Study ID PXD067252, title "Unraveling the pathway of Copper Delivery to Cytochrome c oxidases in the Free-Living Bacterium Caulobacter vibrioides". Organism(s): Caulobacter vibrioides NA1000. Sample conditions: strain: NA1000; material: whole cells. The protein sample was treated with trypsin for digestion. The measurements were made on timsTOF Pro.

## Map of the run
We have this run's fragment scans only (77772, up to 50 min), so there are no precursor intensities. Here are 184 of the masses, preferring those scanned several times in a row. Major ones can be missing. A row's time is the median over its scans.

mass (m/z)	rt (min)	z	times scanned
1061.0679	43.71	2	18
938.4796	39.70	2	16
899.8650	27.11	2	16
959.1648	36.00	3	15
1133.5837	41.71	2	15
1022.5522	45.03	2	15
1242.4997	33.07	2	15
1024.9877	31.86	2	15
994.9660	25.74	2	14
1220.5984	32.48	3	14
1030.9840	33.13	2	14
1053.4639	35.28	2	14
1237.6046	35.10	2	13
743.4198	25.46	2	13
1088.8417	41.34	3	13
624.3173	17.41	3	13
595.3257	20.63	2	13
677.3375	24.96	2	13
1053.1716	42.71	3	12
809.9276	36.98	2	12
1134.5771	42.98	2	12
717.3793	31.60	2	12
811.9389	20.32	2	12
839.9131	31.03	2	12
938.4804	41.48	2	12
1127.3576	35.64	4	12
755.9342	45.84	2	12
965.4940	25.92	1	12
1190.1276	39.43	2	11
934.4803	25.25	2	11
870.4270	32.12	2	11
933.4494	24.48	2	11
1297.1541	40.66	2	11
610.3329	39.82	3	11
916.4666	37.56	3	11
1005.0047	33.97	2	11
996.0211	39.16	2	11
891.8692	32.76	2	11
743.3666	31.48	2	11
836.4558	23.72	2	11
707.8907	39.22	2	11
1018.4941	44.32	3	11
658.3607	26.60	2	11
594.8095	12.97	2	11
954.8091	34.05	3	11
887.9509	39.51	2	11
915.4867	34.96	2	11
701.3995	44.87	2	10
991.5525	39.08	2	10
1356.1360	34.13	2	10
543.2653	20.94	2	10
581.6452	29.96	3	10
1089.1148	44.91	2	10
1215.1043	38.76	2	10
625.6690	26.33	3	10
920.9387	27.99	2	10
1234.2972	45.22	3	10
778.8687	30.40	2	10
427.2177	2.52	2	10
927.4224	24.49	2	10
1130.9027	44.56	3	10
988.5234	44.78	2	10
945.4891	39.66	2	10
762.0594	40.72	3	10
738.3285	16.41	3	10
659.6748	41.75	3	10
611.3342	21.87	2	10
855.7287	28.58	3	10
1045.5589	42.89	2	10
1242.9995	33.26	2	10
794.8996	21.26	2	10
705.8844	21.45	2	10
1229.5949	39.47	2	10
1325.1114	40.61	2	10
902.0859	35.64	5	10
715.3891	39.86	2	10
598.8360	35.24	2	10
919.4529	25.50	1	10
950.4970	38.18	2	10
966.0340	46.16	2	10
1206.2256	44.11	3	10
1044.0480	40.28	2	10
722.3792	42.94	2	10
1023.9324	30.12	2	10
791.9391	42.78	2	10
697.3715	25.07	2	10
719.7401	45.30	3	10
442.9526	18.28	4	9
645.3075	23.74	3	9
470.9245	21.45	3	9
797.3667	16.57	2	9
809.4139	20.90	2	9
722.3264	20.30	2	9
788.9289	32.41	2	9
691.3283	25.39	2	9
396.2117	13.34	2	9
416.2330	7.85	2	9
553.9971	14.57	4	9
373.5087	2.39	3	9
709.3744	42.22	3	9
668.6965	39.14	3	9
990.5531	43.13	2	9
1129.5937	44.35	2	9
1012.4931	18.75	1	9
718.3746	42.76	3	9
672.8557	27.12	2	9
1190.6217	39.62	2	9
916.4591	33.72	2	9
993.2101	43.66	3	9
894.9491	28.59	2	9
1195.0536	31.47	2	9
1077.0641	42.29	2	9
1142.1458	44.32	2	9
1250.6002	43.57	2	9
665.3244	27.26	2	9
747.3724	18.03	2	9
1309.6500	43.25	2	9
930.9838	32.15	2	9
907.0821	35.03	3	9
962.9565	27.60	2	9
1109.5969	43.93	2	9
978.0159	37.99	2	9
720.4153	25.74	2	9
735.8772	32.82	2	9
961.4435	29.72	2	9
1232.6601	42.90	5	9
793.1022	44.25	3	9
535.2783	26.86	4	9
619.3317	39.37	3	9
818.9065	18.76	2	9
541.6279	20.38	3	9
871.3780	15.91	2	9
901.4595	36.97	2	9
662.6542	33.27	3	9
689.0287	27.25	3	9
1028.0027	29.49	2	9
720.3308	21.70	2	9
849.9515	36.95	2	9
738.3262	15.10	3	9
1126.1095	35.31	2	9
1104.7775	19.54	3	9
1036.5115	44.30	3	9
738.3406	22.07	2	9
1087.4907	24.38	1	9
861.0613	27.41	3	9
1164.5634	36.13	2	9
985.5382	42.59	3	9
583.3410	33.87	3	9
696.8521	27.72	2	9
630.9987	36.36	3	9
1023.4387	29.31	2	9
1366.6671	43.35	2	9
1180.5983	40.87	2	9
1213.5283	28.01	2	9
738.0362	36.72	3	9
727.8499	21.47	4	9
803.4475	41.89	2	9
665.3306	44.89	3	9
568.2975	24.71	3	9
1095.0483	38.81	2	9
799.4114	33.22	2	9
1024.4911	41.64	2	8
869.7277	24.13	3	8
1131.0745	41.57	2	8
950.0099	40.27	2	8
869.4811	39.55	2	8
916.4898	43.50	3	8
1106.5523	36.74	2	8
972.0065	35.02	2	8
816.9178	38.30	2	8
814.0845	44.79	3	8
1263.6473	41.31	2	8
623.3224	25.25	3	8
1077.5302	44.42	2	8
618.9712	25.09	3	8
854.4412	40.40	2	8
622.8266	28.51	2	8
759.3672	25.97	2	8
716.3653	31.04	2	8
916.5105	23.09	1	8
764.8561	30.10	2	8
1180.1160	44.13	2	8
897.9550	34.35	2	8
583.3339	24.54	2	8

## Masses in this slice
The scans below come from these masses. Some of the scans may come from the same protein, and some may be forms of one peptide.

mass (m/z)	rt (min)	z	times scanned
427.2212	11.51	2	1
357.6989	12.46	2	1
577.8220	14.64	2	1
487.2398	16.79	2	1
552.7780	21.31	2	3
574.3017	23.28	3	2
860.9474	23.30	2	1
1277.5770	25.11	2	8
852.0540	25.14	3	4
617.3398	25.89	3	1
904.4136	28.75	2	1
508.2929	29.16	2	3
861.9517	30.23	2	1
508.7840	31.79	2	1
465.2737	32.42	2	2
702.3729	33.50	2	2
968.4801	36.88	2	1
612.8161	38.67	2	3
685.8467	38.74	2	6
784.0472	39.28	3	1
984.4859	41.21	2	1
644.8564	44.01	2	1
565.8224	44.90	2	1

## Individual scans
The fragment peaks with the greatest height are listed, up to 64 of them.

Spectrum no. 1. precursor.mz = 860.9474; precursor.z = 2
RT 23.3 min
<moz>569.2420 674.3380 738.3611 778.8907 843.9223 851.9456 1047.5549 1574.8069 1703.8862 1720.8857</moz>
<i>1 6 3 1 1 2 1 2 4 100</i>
Candidate peptides: {"EAEHTIRPIPTDDVK": "about even"}
Source protein: AmpG protein (CCNA_00136, A0A0H3C4J9), if the peptide is right
Ions assigned: 674.3380 is y6+; 738.3611 is b13++; 778.8907 is b14-H2O++; 851.9456 is precursor-H2O++; 1047.5549 is b9+; 1574.8069 is b14+; 1720.8857 is precursor+

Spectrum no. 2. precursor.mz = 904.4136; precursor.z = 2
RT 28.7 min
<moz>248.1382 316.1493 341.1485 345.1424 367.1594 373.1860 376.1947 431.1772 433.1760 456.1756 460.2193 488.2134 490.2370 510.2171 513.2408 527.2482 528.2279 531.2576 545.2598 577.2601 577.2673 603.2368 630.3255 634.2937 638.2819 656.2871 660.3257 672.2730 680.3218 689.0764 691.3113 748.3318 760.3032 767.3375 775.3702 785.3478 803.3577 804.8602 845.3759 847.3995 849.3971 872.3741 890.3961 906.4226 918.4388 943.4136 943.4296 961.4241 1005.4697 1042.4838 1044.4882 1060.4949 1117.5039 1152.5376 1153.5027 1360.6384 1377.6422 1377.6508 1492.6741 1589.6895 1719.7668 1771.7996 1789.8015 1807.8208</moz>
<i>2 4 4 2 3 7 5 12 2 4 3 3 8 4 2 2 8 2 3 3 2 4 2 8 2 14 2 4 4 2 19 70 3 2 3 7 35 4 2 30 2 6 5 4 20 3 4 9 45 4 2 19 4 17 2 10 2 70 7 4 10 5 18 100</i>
Candidate peptides: {"SIDDPQFSAVGGGSNSNR": "almost certain"}
Source protein: TonB-dependent receptor (CCNA_02048, A0A0H3C9P0)
Ions assigned: 316.1493 is b3+; 373.1860 is internal-PQF; 376.1947 is y3+; 431.1772 is b4+; 456.1756 is internal-DDPQ; 460.2193 is internal-PQFS; 488.2134 is internal-DPQF; 490.2370 is y4+; 510.2171 is b5-H2O+; 528.2279 is b5+; 531.2576 is internal-PQFSA; 577.2673 is y5+; 630.3255 is internal-PQFSAV; 634.2937 is y6+; 638.2819 is b6-H2O+; 656.2871 is b6+; 680.3218 is y14-H2O++; 691.3113 is y7+; 748.3318 is y8+; 785.3478 is b7-H2O+; 803.3577 is b7+; 847.3995 is y9+; 872.3741 is b8-H2O+; 890.3961 is b8+; 918.4388 is y10+; 943.4136 is b9-H2O+; 961.4241 is b9+; 1005.4697 is y11+; 1042.4838 is b10-H2O+; 1060.4949 is b10+; 1152.5376 is y12+; 1377.6508 is y14+; 1492.6741 is y15+; 1589.6895 is y16-H2O+; 1807.8208 is precursor+

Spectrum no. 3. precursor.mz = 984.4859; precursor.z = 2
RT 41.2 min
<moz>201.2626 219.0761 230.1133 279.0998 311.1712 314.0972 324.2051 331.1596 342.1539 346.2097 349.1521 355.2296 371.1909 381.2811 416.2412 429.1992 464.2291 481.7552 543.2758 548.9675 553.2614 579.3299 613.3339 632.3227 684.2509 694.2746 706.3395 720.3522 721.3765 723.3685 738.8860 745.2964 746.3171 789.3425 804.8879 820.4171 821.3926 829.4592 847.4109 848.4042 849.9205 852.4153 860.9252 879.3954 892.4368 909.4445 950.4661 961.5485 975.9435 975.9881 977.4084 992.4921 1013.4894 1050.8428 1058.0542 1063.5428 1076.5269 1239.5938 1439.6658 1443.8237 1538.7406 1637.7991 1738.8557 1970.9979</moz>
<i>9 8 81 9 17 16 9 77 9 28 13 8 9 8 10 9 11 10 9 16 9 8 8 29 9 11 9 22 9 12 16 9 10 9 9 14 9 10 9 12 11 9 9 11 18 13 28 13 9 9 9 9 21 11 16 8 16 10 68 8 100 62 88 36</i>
Candidate peptides: {"KGEAYGLELDSEFVVTPN": "highly likely"}
Source protein: TonB-dependent receptor (CCNA_02048, A0A0H3C9P0)
Ions assigned: 230.1133 is y2+; 331.1596 is y3+; 346.2097 is internal-FVV; 820.4171 is a8+; 848.4042 is b8+; 860.9252 is b16-H2O++; 892.4368 is y8+; 909.4445 is b17-H2O++; 1076.5269 is b10+; 1439.6658 is b13+; 1538.7406 is b14+; 1637.7991 is b15+; 1738.8557 is b16+

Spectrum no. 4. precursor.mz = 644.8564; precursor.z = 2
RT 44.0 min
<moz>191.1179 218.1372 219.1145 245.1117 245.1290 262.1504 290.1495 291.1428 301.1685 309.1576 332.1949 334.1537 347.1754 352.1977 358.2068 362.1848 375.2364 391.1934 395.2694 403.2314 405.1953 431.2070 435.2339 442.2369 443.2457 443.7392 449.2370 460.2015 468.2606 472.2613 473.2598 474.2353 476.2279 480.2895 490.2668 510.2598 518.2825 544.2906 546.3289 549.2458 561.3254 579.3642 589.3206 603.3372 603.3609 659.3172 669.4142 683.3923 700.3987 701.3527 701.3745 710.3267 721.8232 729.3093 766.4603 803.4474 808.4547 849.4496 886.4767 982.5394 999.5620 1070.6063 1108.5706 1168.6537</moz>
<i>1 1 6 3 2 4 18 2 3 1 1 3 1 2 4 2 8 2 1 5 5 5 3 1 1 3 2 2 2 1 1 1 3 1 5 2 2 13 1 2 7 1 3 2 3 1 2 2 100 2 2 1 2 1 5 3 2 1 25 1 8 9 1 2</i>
Candidate peptides: {"FAALWPIVESR": "almost certain"}
Source protein: Amylosucrase SucB (CCNA_01193, A0A0H3C6Q6)
Ions assigned: 191.1179 is a2+; 219.1145 is b2+; 245.1290 is y2-NH3+; 262.1504 is y2+; 290.1495 is b3+; 375.2364 is a4+; 391.1934 is y3+; 403.2314 is b4+; 435.2339 is y7-NH3++; 443.7392 is y7++; 468.2606 is internal-ALWP; 490.2668 is y4+; 589.3206 is b5+; 603.3372 is y5+; 700.3987 is y6+; 886.4767 is y7+; 982.5394 is y8-NH3+; 999.5620 is y8+; 1070.6063 is y9+

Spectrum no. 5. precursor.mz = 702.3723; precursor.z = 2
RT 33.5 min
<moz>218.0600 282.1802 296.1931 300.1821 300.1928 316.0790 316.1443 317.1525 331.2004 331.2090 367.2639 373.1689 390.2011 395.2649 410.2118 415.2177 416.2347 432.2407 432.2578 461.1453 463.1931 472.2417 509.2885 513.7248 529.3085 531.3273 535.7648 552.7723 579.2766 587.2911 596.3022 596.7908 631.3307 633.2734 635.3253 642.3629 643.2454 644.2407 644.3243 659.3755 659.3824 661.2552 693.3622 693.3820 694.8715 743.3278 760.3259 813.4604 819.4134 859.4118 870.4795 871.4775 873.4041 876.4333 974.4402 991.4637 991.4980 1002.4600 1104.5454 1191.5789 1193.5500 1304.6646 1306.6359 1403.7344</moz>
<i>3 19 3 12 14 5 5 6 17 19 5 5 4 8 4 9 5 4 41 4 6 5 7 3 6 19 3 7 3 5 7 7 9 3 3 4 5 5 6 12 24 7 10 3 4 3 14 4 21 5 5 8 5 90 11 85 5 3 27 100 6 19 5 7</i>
Candidate peptides: {"VLSLDGC[Carbamidomethyl]QVTGVR": "almost certain"}
Source protein: Large ribosomal subunit protein uL3 (rplC, Q9A8V3)
Ions assigned: 218.0600 is internal-GC[Carbamidomethyl]; 282.1802 is b3-H2O+; 300.1928 is b3+; 331.2090 is y3+; 373.1689 is internal-SLDG; 395.2649 is b4-H2O+; 410.2118 is y7++; 432.2578 is y4+; 461.1453 is internal-DGC[Carbamidomethyl]Q; 531.3273 is y5+; 552.7723 is y10++; 587.2911 is y11-H2O++; 596.3022 is y11++; 642.3629 is y6-NH3+; 644.3243 is y12-NH3++; 659.3824 is y6+; 693.3622 is precursor-H2O++; 819.4134 is y7+; 859.4118 is y8-NH3+; 873.4041 is b8+; 876.4333 is y8+; 974.4402 is y9-NH3+; 991.4637 is y9+; 1104.5454 is y10+; 1191.5789 is y11+; 1304.6646 is y12+; 1403.7344 is precursor+

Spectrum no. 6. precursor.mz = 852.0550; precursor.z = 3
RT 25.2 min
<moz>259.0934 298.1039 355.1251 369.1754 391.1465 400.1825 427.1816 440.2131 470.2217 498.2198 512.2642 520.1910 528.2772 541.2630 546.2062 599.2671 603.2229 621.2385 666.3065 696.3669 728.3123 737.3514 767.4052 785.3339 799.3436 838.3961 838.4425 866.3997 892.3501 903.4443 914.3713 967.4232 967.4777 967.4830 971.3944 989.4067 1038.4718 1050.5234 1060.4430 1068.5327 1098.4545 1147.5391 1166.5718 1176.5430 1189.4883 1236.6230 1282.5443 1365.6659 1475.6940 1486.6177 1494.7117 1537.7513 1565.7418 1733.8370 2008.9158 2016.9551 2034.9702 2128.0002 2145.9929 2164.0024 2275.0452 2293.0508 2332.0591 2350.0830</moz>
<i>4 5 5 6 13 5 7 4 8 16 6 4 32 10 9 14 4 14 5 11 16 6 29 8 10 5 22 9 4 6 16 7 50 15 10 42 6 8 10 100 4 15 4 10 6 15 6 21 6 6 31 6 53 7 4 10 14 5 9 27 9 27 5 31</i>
Candidate peptides: {"KAGEAAPAAAETPAEEAPAAETEEGEG": "almost certain"}
Source protein: Large ribosomal subunit protein uL3 (rplC, Q9A8V3)
Ions assigned: 259.0934 is internal-EE; 369.1754 is b4-NH3+; 391.1465 is y4+; 427.1816 is internal-PAEE; 440.2131 is b5-NH3+; 470.2217 is internal-PAAET; 498.2198 is internal-PAEEA; 520.1910 is y5+; 528.2772 is b6+; 541.2630 is internal-PAAAET; 599.2671 is internal-PAAETE; 603.2229 is y6-H2O+; 621.2385 is y6+; 696.3669 is b8+; 767.4052 is b9+; 838.4425 is b10+; 892.3501 is y9+; 967.4830 is b11+; 971.3944 is y10-H2O+; 989.4067 is y10+; 1050.5234 is b12-H2O+; 1060.4430 is y11+; 1068.5327 is b12+; 1189.4883 is y12+; 1236.6230 is b14+; 1365.6659 is b15+; 1486.6177 is y15+; 1494.7117 is b16+; 1537.7513 is a17+; 1565.7418 is b17+; 1733.8370 is b19+; 2016.9551 is b22-H2O+; 2034.9702 is b22+; 2145.9929 is b23-H2O+; 2164.0024 is b23+; 2275.0452 is b24-H2O+; 2293.0508 is b24+; 2332.0591 is b25-H2O+; 2350.0830 is b25+

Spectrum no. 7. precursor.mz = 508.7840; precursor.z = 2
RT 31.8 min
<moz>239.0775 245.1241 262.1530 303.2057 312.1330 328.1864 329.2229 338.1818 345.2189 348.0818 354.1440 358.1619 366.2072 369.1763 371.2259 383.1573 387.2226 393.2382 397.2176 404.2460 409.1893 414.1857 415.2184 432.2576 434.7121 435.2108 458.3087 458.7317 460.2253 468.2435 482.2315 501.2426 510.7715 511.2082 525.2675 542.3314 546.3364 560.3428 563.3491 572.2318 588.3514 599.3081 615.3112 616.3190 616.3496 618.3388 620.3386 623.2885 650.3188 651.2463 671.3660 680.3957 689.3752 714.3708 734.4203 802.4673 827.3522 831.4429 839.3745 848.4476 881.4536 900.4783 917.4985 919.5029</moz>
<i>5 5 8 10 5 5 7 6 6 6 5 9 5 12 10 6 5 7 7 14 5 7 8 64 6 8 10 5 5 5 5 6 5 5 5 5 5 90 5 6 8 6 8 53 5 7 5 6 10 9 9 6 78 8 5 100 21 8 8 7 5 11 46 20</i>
Candidate peptides: {"VDIQ[Deamidated]GVTVGK": "almost certain"}
Source protein: Large ribosomal subunit protein uL3 (rplC, Q9A8V3)
Ions assigned: 303.2057 is y3+; 328.1864 is b3+; 358.1619 is internal-DIQ[Deamidated]; 387.2226 is y4-NH3+; 404.2460 is y4+; 542.3314 is y6-H2O+; 560.3428 is y6+; 671.3660 is y7-H2O+; 689.3752 is y7+; 714.3708 is b7+; 802.4673 is y8+; 900.4783 is y9-NH3+; 917.4985 is y9+

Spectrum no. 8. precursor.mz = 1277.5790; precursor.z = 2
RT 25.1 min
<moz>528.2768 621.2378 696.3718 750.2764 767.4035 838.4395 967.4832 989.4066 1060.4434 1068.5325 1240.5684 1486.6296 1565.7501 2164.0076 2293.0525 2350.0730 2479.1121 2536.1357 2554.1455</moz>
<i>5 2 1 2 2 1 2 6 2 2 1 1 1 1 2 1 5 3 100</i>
The same neutral mass as scan 6, at another charge and at about the same time. Recurring here: that scan's b17+, b23+, b24+, b25+, y6+, y10+, y11+ and y15+.
Candidate peptides: {"KAGEAAPAAAETPAEEAPAAETEEGEG": "almost certain"}
Source protein: Large ribosomal subunit protein uL3 (rplC, Q9A8V3)
Ions assigned: 528.2768 is b6+; 621.2378 is y6+; 696.3718 is b8+; 750.2764 is y7+; 767.4035 is b9+; 838.4395 is b10+; 967.4832 is b11+; 989.4066 is y10+; 1060.4434 is y11+; 1068.5325 is b12+; 1486.6296 is y15+; 1565.7501 is b17+; 2164.0076 is b23+; 2293.0525 is b24+; 2350.0730 is b25+; 2479.1121 is b26+; 2554.1455 is precursor+

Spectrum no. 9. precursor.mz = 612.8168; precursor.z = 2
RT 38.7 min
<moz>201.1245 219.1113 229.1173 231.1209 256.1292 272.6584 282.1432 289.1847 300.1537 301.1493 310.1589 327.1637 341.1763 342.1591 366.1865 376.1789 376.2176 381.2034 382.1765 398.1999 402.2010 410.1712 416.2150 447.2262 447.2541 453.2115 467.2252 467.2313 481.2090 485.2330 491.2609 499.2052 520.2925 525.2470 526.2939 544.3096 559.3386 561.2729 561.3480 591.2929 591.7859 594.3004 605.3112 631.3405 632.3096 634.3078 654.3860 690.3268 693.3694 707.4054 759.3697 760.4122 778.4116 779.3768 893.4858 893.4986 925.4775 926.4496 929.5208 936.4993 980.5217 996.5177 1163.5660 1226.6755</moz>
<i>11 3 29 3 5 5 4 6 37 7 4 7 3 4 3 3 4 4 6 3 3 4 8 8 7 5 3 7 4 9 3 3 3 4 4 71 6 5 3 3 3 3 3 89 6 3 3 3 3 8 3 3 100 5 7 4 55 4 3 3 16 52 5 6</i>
Candidate peptides: {"DIAFFSPASAAK": "almost certain"}
Source protein: TonB-dependent receptor (CCNA_02048, A0A0H3C9P0)
Ions assigned: 201.1245 is a2+; 219.1113 is internal-AF; 229.1173 is b2+; 256.1292 is internal-SPA; 272.6584 is y6++; 282.1432 is b3-H2O+; 289.1847 is y3+; 300.1537 is b3+; 301.1493 is internal-ASAA; 327.1637 is internal-PASA; 376.2176 is y4+; 382.1765 is internal-FFS; 398.1999 is internal-PASAA; 447.2262 is b4+; 447.2541 is y5+; 453.2115 is internal-AFFS; 526.2939 is y6-H2O+; 544.3096 is y6+; 594.3004 is b5+; 631.3405 is y7+; 760.4122 is y8-H2O+; 778.4116 is y8+; 925.4775 is y9+; 996.5177 is y10+

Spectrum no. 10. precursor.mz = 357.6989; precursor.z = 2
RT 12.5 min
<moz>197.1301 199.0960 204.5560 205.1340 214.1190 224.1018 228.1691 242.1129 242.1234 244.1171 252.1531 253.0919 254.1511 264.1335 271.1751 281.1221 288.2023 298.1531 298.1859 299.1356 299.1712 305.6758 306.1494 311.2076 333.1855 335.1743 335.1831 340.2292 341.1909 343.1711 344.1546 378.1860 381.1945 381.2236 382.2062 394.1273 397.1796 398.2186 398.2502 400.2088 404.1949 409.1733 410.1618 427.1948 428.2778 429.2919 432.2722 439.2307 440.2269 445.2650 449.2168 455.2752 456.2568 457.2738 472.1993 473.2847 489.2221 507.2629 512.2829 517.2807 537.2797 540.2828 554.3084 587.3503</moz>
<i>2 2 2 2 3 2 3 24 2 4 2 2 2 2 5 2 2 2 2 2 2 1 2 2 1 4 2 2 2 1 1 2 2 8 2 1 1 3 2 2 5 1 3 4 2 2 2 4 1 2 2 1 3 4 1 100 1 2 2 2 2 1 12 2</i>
Candidate peptides: none found

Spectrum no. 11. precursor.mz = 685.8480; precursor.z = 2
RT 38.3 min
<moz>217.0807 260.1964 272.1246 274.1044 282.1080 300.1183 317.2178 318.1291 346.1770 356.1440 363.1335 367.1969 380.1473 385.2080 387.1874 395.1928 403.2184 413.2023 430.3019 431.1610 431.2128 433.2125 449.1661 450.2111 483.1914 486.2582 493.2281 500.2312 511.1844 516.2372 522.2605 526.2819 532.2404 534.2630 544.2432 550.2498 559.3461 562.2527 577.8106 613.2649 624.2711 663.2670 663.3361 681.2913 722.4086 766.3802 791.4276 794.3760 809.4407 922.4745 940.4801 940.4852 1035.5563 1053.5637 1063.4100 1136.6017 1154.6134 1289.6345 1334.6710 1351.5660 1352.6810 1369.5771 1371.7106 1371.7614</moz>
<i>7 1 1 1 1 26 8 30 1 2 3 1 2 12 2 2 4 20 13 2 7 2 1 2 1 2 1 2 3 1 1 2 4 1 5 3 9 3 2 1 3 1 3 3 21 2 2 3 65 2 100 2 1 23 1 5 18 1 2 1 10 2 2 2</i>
Candidate peptides: {"SETIMSYELGLK": "almost certain"}
Source protein: TonB-dependent receptor (CCNA_02048, A0A0H3C9P0)
Ions assigned: 217.0807 is b2+; 260.1964 is y2+; 300.1183 is b3-H2O+; 317.2178 is y3+; 318.1291 is b3+; 346.1770 is internal-TIM; 380.1473 is internal-SYE; 403.2184 is a4+; 413.2023 is b4-H2O+; 430.3019 is y4+; 431.2128 is b4+; 433.2125 is internal-TIMS; 493.2281 is internal-SYEL; 511.1844 is internal-MSYE; 544.2432 is b5-H2O+; 559.3461 is y5+; 562.2527 is b5+; 577.8106 is y10++; 722.4086 is y6+; 791.4276 is y7-H2O+; 809.4407 is y7+; 922.4745 is y8-H2O+; 940.4801 is y8+; 1035.5563 is y9-H2O+; 1053.5637 is y9+; 1136.6017 is y10-H2O+; 1154.6134 is y10+

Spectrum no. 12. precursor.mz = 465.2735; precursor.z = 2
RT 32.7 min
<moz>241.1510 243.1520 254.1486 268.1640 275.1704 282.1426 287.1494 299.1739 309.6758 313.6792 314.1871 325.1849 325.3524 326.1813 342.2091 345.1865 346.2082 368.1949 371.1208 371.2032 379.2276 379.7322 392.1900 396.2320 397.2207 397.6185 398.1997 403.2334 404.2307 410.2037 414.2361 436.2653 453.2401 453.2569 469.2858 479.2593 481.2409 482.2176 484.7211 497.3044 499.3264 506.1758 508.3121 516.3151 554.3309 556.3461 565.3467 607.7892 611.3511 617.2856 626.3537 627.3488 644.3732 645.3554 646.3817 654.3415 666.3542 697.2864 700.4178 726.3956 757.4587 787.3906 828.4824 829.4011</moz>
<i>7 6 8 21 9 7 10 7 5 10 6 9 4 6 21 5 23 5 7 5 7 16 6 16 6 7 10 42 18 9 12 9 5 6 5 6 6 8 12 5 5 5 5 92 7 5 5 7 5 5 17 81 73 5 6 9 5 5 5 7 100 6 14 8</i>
Candidate peptides: {"TALQLGAGAK": "almost certain"}
Source protein: Large ribosomal subunit protein uL3 (rplC, Q9A8V3)
Ions assigned: 268.1640 is b3-H2O+; 275.1704 is y3+; 299.1739 is internal-QLG; 346.2082 is y4+; 379.2276 is y8++; 403.2334 is y5+; 414.2361 is b4+; 516.3151 is y6+; 627.3488 is y7-NH3+; 644.3732 is y7+; 757.4587 is y8+; 828.4824 is y9+

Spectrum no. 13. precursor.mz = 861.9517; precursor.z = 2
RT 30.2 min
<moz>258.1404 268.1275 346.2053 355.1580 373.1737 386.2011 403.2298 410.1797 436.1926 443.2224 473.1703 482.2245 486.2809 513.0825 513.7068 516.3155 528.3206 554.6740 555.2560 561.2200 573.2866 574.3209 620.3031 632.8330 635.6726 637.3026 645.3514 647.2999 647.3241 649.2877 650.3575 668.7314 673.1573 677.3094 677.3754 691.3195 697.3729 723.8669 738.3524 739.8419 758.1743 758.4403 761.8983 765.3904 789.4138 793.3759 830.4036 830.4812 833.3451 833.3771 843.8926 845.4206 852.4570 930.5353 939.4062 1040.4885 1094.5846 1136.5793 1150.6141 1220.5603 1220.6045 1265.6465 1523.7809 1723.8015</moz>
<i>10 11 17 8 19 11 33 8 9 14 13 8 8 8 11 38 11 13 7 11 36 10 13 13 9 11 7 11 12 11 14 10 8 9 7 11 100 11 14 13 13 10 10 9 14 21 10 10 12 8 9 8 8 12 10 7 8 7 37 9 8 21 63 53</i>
Relative to scan 12, this peptide measures about 793.36 Da heavier. The peaks in common include that scan's y4+, y5+ and y6+.
Candidate peptides: {"TVEKDGYTALQ[Deamidated]LGAGAK": "almost certain"}
Source protein: Large ribosomal subunit protein uL3 (rplC, Q9A8V3)
Ions assigned: 258.1404 is y3-NH3+; 346.2053 is y4+; 373.1737 is internal-EKD; 386.2011 is y5-NH3+; 403.2298 is y5+; 516.3155 is y6+; 573.2866 is b5+; 645.3514 is y7+; 697.3729 is y14++; 758.4403 is y8+; 761.8983 is y15++; 793.3759 is b7+; 930.5353 is y10+; 1150.6141 is y12+; 1265.6465 is y13+

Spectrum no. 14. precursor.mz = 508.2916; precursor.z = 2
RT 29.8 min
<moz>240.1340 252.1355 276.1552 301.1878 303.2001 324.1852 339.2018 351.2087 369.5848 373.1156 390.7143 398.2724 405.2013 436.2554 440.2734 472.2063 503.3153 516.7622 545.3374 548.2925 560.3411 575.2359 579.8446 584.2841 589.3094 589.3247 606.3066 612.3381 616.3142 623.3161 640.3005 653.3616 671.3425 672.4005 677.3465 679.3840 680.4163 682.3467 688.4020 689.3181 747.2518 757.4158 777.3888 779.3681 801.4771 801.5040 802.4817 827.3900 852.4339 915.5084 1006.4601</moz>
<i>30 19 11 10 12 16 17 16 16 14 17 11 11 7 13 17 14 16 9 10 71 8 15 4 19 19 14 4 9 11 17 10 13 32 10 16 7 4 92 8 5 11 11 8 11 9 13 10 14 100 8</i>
Relative to scan 7, the neutral mass is about 0.98 Da lighter. Recurring here: scan 7's y3+ and y6+. Moved by the same mass: that scan's y7+ to 688.4020, y8+ to 801.4771.
Candidate peptides: {"VDIQGVTVGK": "almost certain"}
Source protein: Large ribosomal subunit protein uL3 (rplC, Q9A8V3)
Ions assigned: 303.2001 is y3+; 503.3153 is y5+; 560.3411 is y6+; 612.3381 is b6+; 688.4020 is y7+; 801.4771 is y8+; 852.4339 is b9-NH3+

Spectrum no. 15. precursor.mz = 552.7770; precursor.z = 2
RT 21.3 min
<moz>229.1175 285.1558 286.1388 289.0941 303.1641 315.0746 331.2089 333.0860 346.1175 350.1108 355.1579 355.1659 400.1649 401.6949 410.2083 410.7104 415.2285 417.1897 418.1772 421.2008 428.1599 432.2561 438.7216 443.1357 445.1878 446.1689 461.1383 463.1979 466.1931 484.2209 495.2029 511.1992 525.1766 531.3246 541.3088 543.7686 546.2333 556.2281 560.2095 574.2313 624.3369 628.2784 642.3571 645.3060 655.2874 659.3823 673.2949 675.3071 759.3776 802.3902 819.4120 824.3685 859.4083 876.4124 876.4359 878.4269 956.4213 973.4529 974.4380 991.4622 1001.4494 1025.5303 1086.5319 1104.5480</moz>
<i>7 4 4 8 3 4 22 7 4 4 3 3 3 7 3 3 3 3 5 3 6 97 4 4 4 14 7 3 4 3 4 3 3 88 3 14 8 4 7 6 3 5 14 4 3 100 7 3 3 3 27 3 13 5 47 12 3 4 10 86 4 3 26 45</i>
Relative to scan 5, the neutral mass is about 299.19 Da lighter. Shared peaks include that scan's y3+, y4+, y5+, y6+, y7+, y7++, y8+ and y9+.
Candidate peptides: {"LDGC[Carbamidomethyl]QVTGVR": "almost certain"}
Source protein: Large ribosomal subunit protein uL3 (rplC, Q9A8V3)
Ions assigned: 229.1175 is b2+; 286.1388 is b3+; 289.0941 is internal-C[Carbamidomethyl]Q; 331.2089 is y3+; 333.0860 is internal-DGC[Carbamidomethyl]; 346.1175 is internal-GC[Carbamidomethyl]Q; 401.6949 is y7-NH3++; 410.2083 is y7++; 415.2285 is y4-NH3+; 418.1772 is a4+; 428.1599 is b4-H2O+; 432.2561 is y4+; 438.7216 is y8++; 445.1878 is internal-GC[Carbamidomethyl]QV; 446.1689 is b4+; 531.3246 is y5+; 543.7686 is precursor-H2O++; 546.2333 is a5+; 574.2313 is b5+; 642.3571 is y6-NH3+; 645.3060 is a6+; 655.2874 is b6-H2O+; 659.3823 is y6+; 673.2949 is b6+; 802.3902 is y7-NH3+; 819.4120 is y7+; 859.4083 is y8-NH3+; 876.4359 is y8+; 973.4529 is y9-H2O+; 974.4380 is y9-NH3+; 991.4622 is y9+; 1104.5480 is precursor+

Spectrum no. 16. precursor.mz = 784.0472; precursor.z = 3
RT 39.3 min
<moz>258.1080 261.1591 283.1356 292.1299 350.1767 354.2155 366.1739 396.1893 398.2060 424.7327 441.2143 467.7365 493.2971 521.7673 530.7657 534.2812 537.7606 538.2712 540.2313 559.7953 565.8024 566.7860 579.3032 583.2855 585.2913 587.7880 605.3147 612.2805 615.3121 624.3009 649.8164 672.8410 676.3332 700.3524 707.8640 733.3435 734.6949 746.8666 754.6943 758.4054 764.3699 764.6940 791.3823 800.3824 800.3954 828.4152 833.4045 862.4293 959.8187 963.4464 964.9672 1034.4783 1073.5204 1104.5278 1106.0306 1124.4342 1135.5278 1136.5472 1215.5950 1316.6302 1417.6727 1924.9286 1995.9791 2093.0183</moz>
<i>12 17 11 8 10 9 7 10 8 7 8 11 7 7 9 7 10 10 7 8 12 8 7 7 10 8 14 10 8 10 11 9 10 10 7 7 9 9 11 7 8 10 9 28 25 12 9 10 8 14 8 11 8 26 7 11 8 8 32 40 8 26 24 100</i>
Candidate peptides: {"AADPAWLHAPGQTAYTFYVDR": "almost certain"}
Source protein: Amylosucrase SucB (CCNA_01193, A0A0H3C6Q6)
Ions assigned: 258.1080 is b3+; 350.1767 is y5++; 605.3147 is internal-PAWLH; 612.2805 is b6+; 649.8164 is b13-H2O++; 800.3954 is y6+; 862.4293 is b8+; 963.4464 is y7+; 1034.4783 is y8+; 1104.5278 is y19++; 1135.5278 is y9+; 1215.5950 is b12+; 1316.6302 is b13+; 1417.6727 is y12+; 1924.9286 is y16+; 1995.9791 is y17+; 2093.0183 is y18+

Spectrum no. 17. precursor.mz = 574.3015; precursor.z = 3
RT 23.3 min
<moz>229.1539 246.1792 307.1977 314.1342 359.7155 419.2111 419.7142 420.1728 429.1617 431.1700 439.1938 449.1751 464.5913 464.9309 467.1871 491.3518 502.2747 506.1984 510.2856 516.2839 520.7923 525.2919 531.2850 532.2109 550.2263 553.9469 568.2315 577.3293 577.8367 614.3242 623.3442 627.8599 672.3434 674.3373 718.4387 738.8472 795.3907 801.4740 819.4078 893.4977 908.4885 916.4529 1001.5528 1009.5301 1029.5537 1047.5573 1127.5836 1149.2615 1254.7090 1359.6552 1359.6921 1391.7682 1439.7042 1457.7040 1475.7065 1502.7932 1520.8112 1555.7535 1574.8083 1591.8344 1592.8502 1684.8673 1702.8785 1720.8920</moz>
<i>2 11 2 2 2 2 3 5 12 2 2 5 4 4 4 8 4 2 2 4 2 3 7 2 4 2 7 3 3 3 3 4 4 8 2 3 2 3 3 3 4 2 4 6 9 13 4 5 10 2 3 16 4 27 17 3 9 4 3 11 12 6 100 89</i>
Candidate peptides: {"EAEHTIRPIPTDDVK": "almost certain"}
Source protein: AmpG protein (CCNA_00136, A0A0H3C4J9)
Ions assigned: 229.1539 is y2-NH3+; 246.1792 is y2+; 314.1342 is internal-PTD; 419.2111 is b7++; 429.1617 is internal-PTDD; 439.1938 is a4+; 449.1751 is b4-H2O+; 464.5913 is y12+++; 467.1871 is b4+; 520.7923 is y9++; 531.2850 is y14+++; 550.2263 is b5-H2O+; 568.2315 is b5+; 577.3293 is y10++; 614.3242 is b11-H2O++; 623.3442 is b11++; 627.8599 is y11++; 672.3434 is b12-NH3++; 674.3373 is y6+; 819.4078 is b7-H2O+; 916.4529 is b8-H2O+; 1029.5537 is b9-H2O+; 1047.5573 is b9+; 1127.5836 is b10-NH3+; 1254.7090 is y11+; 1391.7682 is y12+; 1457.7040 is b13-H2O+; 1475.7065 is b13+; 1502.7932 is y13-H2O+; 1520.8112 is y13+; 1574.8083 is b14+; 1591.8344 is y14+; 1592.8502 is y14+ 13C; 1720.8920 is precursor+

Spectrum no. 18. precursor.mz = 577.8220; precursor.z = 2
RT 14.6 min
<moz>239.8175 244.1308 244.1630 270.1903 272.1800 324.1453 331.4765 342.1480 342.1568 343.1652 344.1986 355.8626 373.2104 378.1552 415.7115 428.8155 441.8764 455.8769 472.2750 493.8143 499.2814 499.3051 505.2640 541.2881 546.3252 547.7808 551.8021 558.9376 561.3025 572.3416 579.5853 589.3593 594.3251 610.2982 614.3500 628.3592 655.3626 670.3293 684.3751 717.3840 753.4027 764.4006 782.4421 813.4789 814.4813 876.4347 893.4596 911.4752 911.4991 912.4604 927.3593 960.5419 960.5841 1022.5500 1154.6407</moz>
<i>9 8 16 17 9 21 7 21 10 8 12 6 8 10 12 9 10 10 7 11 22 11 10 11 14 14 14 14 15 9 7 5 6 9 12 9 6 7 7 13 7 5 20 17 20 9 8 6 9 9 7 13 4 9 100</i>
Candidate peptides: {"GHFAKAAVEPK": "almost certain"}
Source protein: Large ribosomal subunit protein uL3 (rplC, Q9A8V3)
Ions assigned: 244.1630 is y2+; 324.1453 is b3-H2O+; 342.1568 is b3+; 373.2104 is y3+; 472.2750 is y4+; 541.2881 is b5+; 594.3251 is b6-H2O+; 614.3500 is y6+; 782.4421 is b8+; 813.4789 is y8+; 893.4596 is b9-H2O+; 911.4752 is b9+; 960.5419 is y9+

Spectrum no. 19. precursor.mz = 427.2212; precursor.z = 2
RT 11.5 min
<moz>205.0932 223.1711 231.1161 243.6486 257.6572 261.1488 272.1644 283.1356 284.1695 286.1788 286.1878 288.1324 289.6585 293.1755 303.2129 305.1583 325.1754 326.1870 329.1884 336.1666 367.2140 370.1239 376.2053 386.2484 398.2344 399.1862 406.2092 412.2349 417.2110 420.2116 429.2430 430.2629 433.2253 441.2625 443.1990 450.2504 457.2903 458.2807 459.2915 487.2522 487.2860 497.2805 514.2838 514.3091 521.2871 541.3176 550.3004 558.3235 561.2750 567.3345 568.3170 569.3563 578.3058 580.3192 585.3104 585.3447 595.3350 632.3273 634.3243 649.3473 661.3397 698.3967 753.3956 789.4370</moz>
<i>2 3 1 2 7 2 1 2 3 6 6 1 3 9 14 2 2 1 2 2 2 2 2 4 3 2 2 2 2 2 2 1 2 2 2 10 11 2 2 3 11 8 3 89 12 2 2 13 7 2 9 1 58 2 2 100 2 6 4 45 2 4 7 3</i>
Candidate peptides: {"GFAGAM[Oxidation]KR": "almost certain"}
Source protein: Large ribosomal subunit protein uL3 (rplC, Q9A8V3)
Ions assigned: 205.0932 is b2+; 257.6572 is y5-CH4SO++; 261.1488 is y4++; 286.1878 is y2-NH3+; 289.6585 is y5++; 293.1755 is y6-CH4SO++; 303.2129 is y2+; 325.1754 is y6++; 386.2484 is y3-CH4SO+; 433.2253 is y3-NH3+; 450.2504 is y3+; 457.2903 is y4-CH4SO+; 514.3091 is y5-CH4SO+; 521.2871 is y4+; 561.2750 is y5-NH3+; 578.3058 is y5+; 585.3447 is y6-CH4SO+; 632.3273 is y6-NH3+; 649.3473 is y6+

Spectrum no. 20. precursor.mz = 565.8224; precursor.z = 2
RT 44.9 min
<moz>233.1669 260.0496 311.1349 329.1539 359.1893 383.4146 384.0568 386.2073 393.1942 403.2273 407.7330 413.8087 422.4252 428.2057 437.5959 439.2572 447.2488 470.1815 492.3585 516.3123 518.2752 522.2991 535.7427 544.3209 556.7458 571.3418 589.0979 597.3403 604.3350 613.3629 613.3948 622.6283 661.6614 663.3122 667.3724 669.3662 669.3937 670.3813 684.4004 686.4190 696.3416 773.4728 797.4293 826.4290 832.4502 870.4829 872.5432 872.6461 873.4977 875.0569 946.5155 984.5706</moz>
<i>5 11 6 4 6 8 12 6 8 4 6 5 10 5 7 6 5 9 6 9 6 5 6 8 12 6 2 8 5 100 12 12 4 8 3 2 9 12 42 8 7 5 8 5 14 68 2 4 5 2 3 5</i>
Candidate peptides: {"FLWAPLIDR": "almost certain"}
Source protein: AmpG protein (CCNA_00136, A0A0H3C4J9)
Ions assigned: 233.1669 is a2+; 386.2073 is y3-NH3+; 403.2273 is y3+; 516.3123 is y4+; 518.2752 is b4+; 613.3629 is y5+; 667.3724 is y6-NH3+; 684.4004 is y6+; 870.4829 is y7+

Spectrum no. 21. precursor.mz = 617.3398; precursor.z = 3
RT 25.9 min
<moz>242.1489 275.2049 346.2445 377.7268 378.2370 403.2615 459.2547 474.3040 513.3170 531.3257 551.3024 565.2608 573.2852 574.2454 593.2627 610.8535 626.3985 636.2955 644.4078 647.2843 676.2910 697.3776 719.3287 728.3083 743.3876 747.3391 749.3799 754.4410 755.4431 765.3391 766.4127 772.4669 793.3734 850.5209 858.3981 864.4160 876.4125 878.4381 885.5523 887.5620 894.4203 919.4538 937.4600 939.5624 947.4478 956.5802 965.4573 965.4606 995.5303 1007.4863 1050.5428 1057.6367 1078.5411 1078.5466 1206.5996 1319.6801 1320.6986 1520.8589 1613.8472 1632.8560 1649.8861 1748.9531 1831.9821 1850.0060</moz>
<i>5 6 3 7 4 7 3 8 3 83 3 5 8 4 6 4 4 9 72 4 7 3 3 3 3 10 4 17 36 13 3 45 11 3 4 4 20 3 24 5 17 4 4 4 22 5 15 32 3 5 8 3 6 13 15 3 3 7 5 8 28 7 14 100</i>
Compared with scan 13, this peptide measures about 127.11 Da heavier. The peaks in common include that scan's b5+ and b7+. Shifted by that mass: that scan's y7+ to 772.4669 (y8+ here), y8+ to 885.5523 (y9+ here), y10+ to 1057.6367 (y11+ here).
Candidate peptides: {"TVEKDGYTALQLGAGAKK": "almost certain"}
Source protein: Large ribosomal subunit protein uL3 (rplC, Q9A8V3)
Ions assigned: 242.1489 is internal-LQ; 275.2049 is y2+; 346.2445 is y3+; 474.3040 is y5+; 531.3257 is y6+; 573.2852 is b5+; 610.8535 is y12++; 644.4078 is y7+; 755.4431 is y8-NH3+; 772.4669 is y8+; 793.3734 is b7+; 876.4125 is b8-H2O+; 885.5523 is y9+; 894.4203 is b8+; 937.4600 is a9+; 939.5624 is y10-NH3+; 947.4478 is b9-H2O+; 956.5802 is y10+; 965.4573 is b9+; 1050.5428 is a10+; 1057.6367 is y11+; 1078.5411 is b10+; 1206.5996 is b11+; 1319.6801 is b12+; 1632.8560 is y16-NH3+; 1649.8861 is y16+; 1748.9531 is y17+; 1850.0060 is precursor+

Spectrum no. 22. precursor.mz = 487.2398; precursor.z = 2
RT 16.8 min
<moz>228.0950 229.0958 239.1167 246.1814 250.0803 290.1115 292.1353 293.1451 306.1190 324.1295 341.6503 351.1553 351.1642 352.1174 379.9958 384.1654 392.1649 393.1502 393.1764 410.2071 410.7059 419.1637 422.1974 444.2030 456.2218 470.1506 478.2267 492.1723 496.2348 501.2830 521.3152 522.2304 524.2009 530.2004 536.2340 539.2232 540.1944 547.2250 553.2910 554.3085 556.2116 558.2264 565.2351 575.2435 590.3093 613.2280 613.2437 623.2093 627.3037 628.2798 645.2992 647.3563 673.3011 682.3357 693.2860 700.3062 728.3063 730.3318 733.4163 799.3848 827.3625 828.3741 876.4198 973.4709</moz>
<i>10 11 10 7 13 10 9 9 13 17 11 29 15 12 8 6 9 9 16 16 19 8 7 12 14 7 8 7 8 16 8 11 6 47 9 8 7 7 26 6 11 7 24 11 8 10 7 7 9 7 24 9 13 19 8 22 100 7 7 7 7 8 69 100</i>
Candidate peptides: {"PGHEGSYVK": "almost certain"}
Source protein: Large ribosomal subunit protein uL3 (rplC, Q9A8V3)
Ions assigned: 246.1814 is y2+; 292.1353 is b3+; 306.1190 is internal-GHE-H2O; 324.1295 is internal-GHE; 410.2071 is y7++; 478.2267 is precursor-H2O++; 547.2250 is b6-H2O+; 553.2910 is y5+; 565.2351 is b6+; 682.3357 is y6+; 700.3062 is a7+; 728.3063 is b7+; 827.3625 is b8+; 876.4198 is y8+; 973.4709 is precursor+

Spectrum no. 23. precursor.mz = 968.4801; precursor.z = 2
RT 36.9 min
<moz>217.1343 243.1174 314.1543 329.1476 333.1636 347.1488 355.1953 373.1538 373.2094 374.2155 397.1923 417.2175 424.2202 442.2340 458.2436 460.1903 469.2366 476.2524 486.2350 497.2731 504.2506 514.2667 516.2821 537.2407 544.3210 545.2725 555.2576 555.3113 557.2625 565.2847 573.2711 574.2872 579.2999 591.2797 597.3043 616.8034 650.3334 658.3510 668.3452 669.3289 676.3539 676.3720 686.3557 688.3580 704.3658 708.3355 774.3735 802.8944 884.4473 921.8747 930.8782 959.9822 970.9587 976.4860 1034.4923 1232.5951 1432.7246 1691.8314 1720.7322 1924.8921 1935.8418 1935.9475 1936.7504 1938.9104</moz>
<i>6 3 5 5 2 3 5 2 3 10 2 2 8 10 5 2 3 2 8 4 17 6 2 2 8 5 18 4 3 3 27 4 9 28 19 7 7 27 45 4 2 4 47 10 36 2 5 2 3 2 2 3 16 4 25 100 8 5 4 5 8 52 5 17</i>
Candidate peptides: {"MISTASIPTPYDDAVQAR": "almost certain"}
Source protein: Amylosucrase SucB (CCNA_01193, A0A0H3C6Q6)
Ions assigned: 217.1343 is a2+; 314.1543 is b3-H2O+; 373.2094 is internal-ISTA; 374.2155 is y3+; 476.2524 is a5+; 486.2350 is b5-H2O+; 504.2506 is b5+; 544.3210 is y5+; 573.2711 is b6-H2O+; 591.2797 is b6+; 616.8034 is y11++; 676.3720 is a7+; 686.3557 is b7-H2O+; 704.3658 is b7+; 708.3355 is y13-NH3++; 774.3735 is y7+; 802.8944 is y15++; 884.4473 is b9-H2O+; 1034.4923 is y9+; 1232.5951 is y11+; 1432.7246 is y13+; 1691.8314 is y16+; 1935.9475 is precursor+

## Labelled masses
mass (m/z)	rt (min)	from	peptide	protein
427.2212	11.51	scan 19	GFAGAM[Oxidation]KR	rplC
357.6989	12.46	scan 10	unassigned	-
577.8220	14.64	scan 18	GHFAKAAVEPK	rplC
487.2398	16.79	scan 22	PGHEGSYVK	rplC
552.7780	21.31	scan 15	LDGC[Carbamidomethyl]QVTGVR	rplC
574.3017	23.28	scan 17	EAEHTIRPIPTDDVK	AmpG protein (A0A0H3C4J9)
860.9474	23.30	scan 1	EAEHTIRPIPTDDVK (uncertain)	AmpG protein (A0A0H3C4J9), if the peptide is right
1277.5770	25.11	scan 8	KAGEAAPAAAETPAEEAPAAETEEGEG	rplC
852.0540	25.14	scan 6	KAGEAAPAAAETPAEEAPAAETEEGEG	rplC
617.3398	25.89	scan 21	TVEKDGYTALQLGAGAKK	rplC
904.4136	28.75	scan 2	SIDDPQFSAVGGGSNSNR	TonB-dependent receptor (A0A0H3C9P0)
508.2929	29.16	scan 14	VDIQGVTVGK	rplC
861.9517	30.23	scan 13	TVEKDGYTALQ[Deamidated]LGAGAK	rplC
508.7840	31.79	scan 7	VDIQ[Deamidated]GVTVGK	rplC
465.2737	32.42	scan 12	TALQLGAGAK	rplC
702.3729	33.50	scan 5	VLSLDGC[Carbamidomethyl]QVTGVR	rplC
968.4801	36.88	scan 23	MISTASIPTPYDDAVQAR	Amylosucrase SucB (A0A0H3C6Q6)
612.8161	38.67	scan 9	DIAFFSPASAAK	TonB-dependent receptor (A0A0H3C9P0)
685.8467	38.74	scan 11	SETIMSYELGLK	TonB-dependent receptor (A0A0H3C9P0)
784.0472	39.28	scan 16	AADPAWLHAPGQTAYTFYVDR	Amylosucrase SucB (A0A0H3C6Q6)
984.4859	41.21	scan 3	KGEAYGLELDSEFVVTPN	TonB-dependent receptor (A0A0H3C9P0)
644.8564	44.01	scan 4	FAALWPIVESR	Amylosucrase SucB (A0A0H3C6Q6)
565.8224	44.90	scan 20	FLWAPLIDR	AmpG protein (A0A0H3C4J9)

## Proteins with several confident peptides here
- Scans 2, 3, 9 and 11: 4 peptides of TonB-dependent receptor (CCNA_02048, A0A0H3C9P0). These scans cover residues 491-514, 532-549 and 555-572 of its 726 residues.
- Scans 4, 16 and 23: 3 peptides of Amylosucrase SucB (CCNA_01193, A0A0H3C6Q6). These scans cover residues 1-29 and 70-90 of its 609 residues.
- Scans 5, 6, 7, 8, 12, 13, 14, 15, 18, 19, 21 and 22: 10 peptides of Large ribosomal subunit protein uL3 (rplC, Q9A8V3). These scans cover residues 32-62, 72-82, 113-130, 200-208 and 229-255 of its 255 residues.
- Scans 17 and 20: 2 peptides of AmpG protein (CCNA_00136, A0A0H3C4J9). These scans cover residues 74-82 and 211-225 of its 559 residues. Scan 1 may belong here too.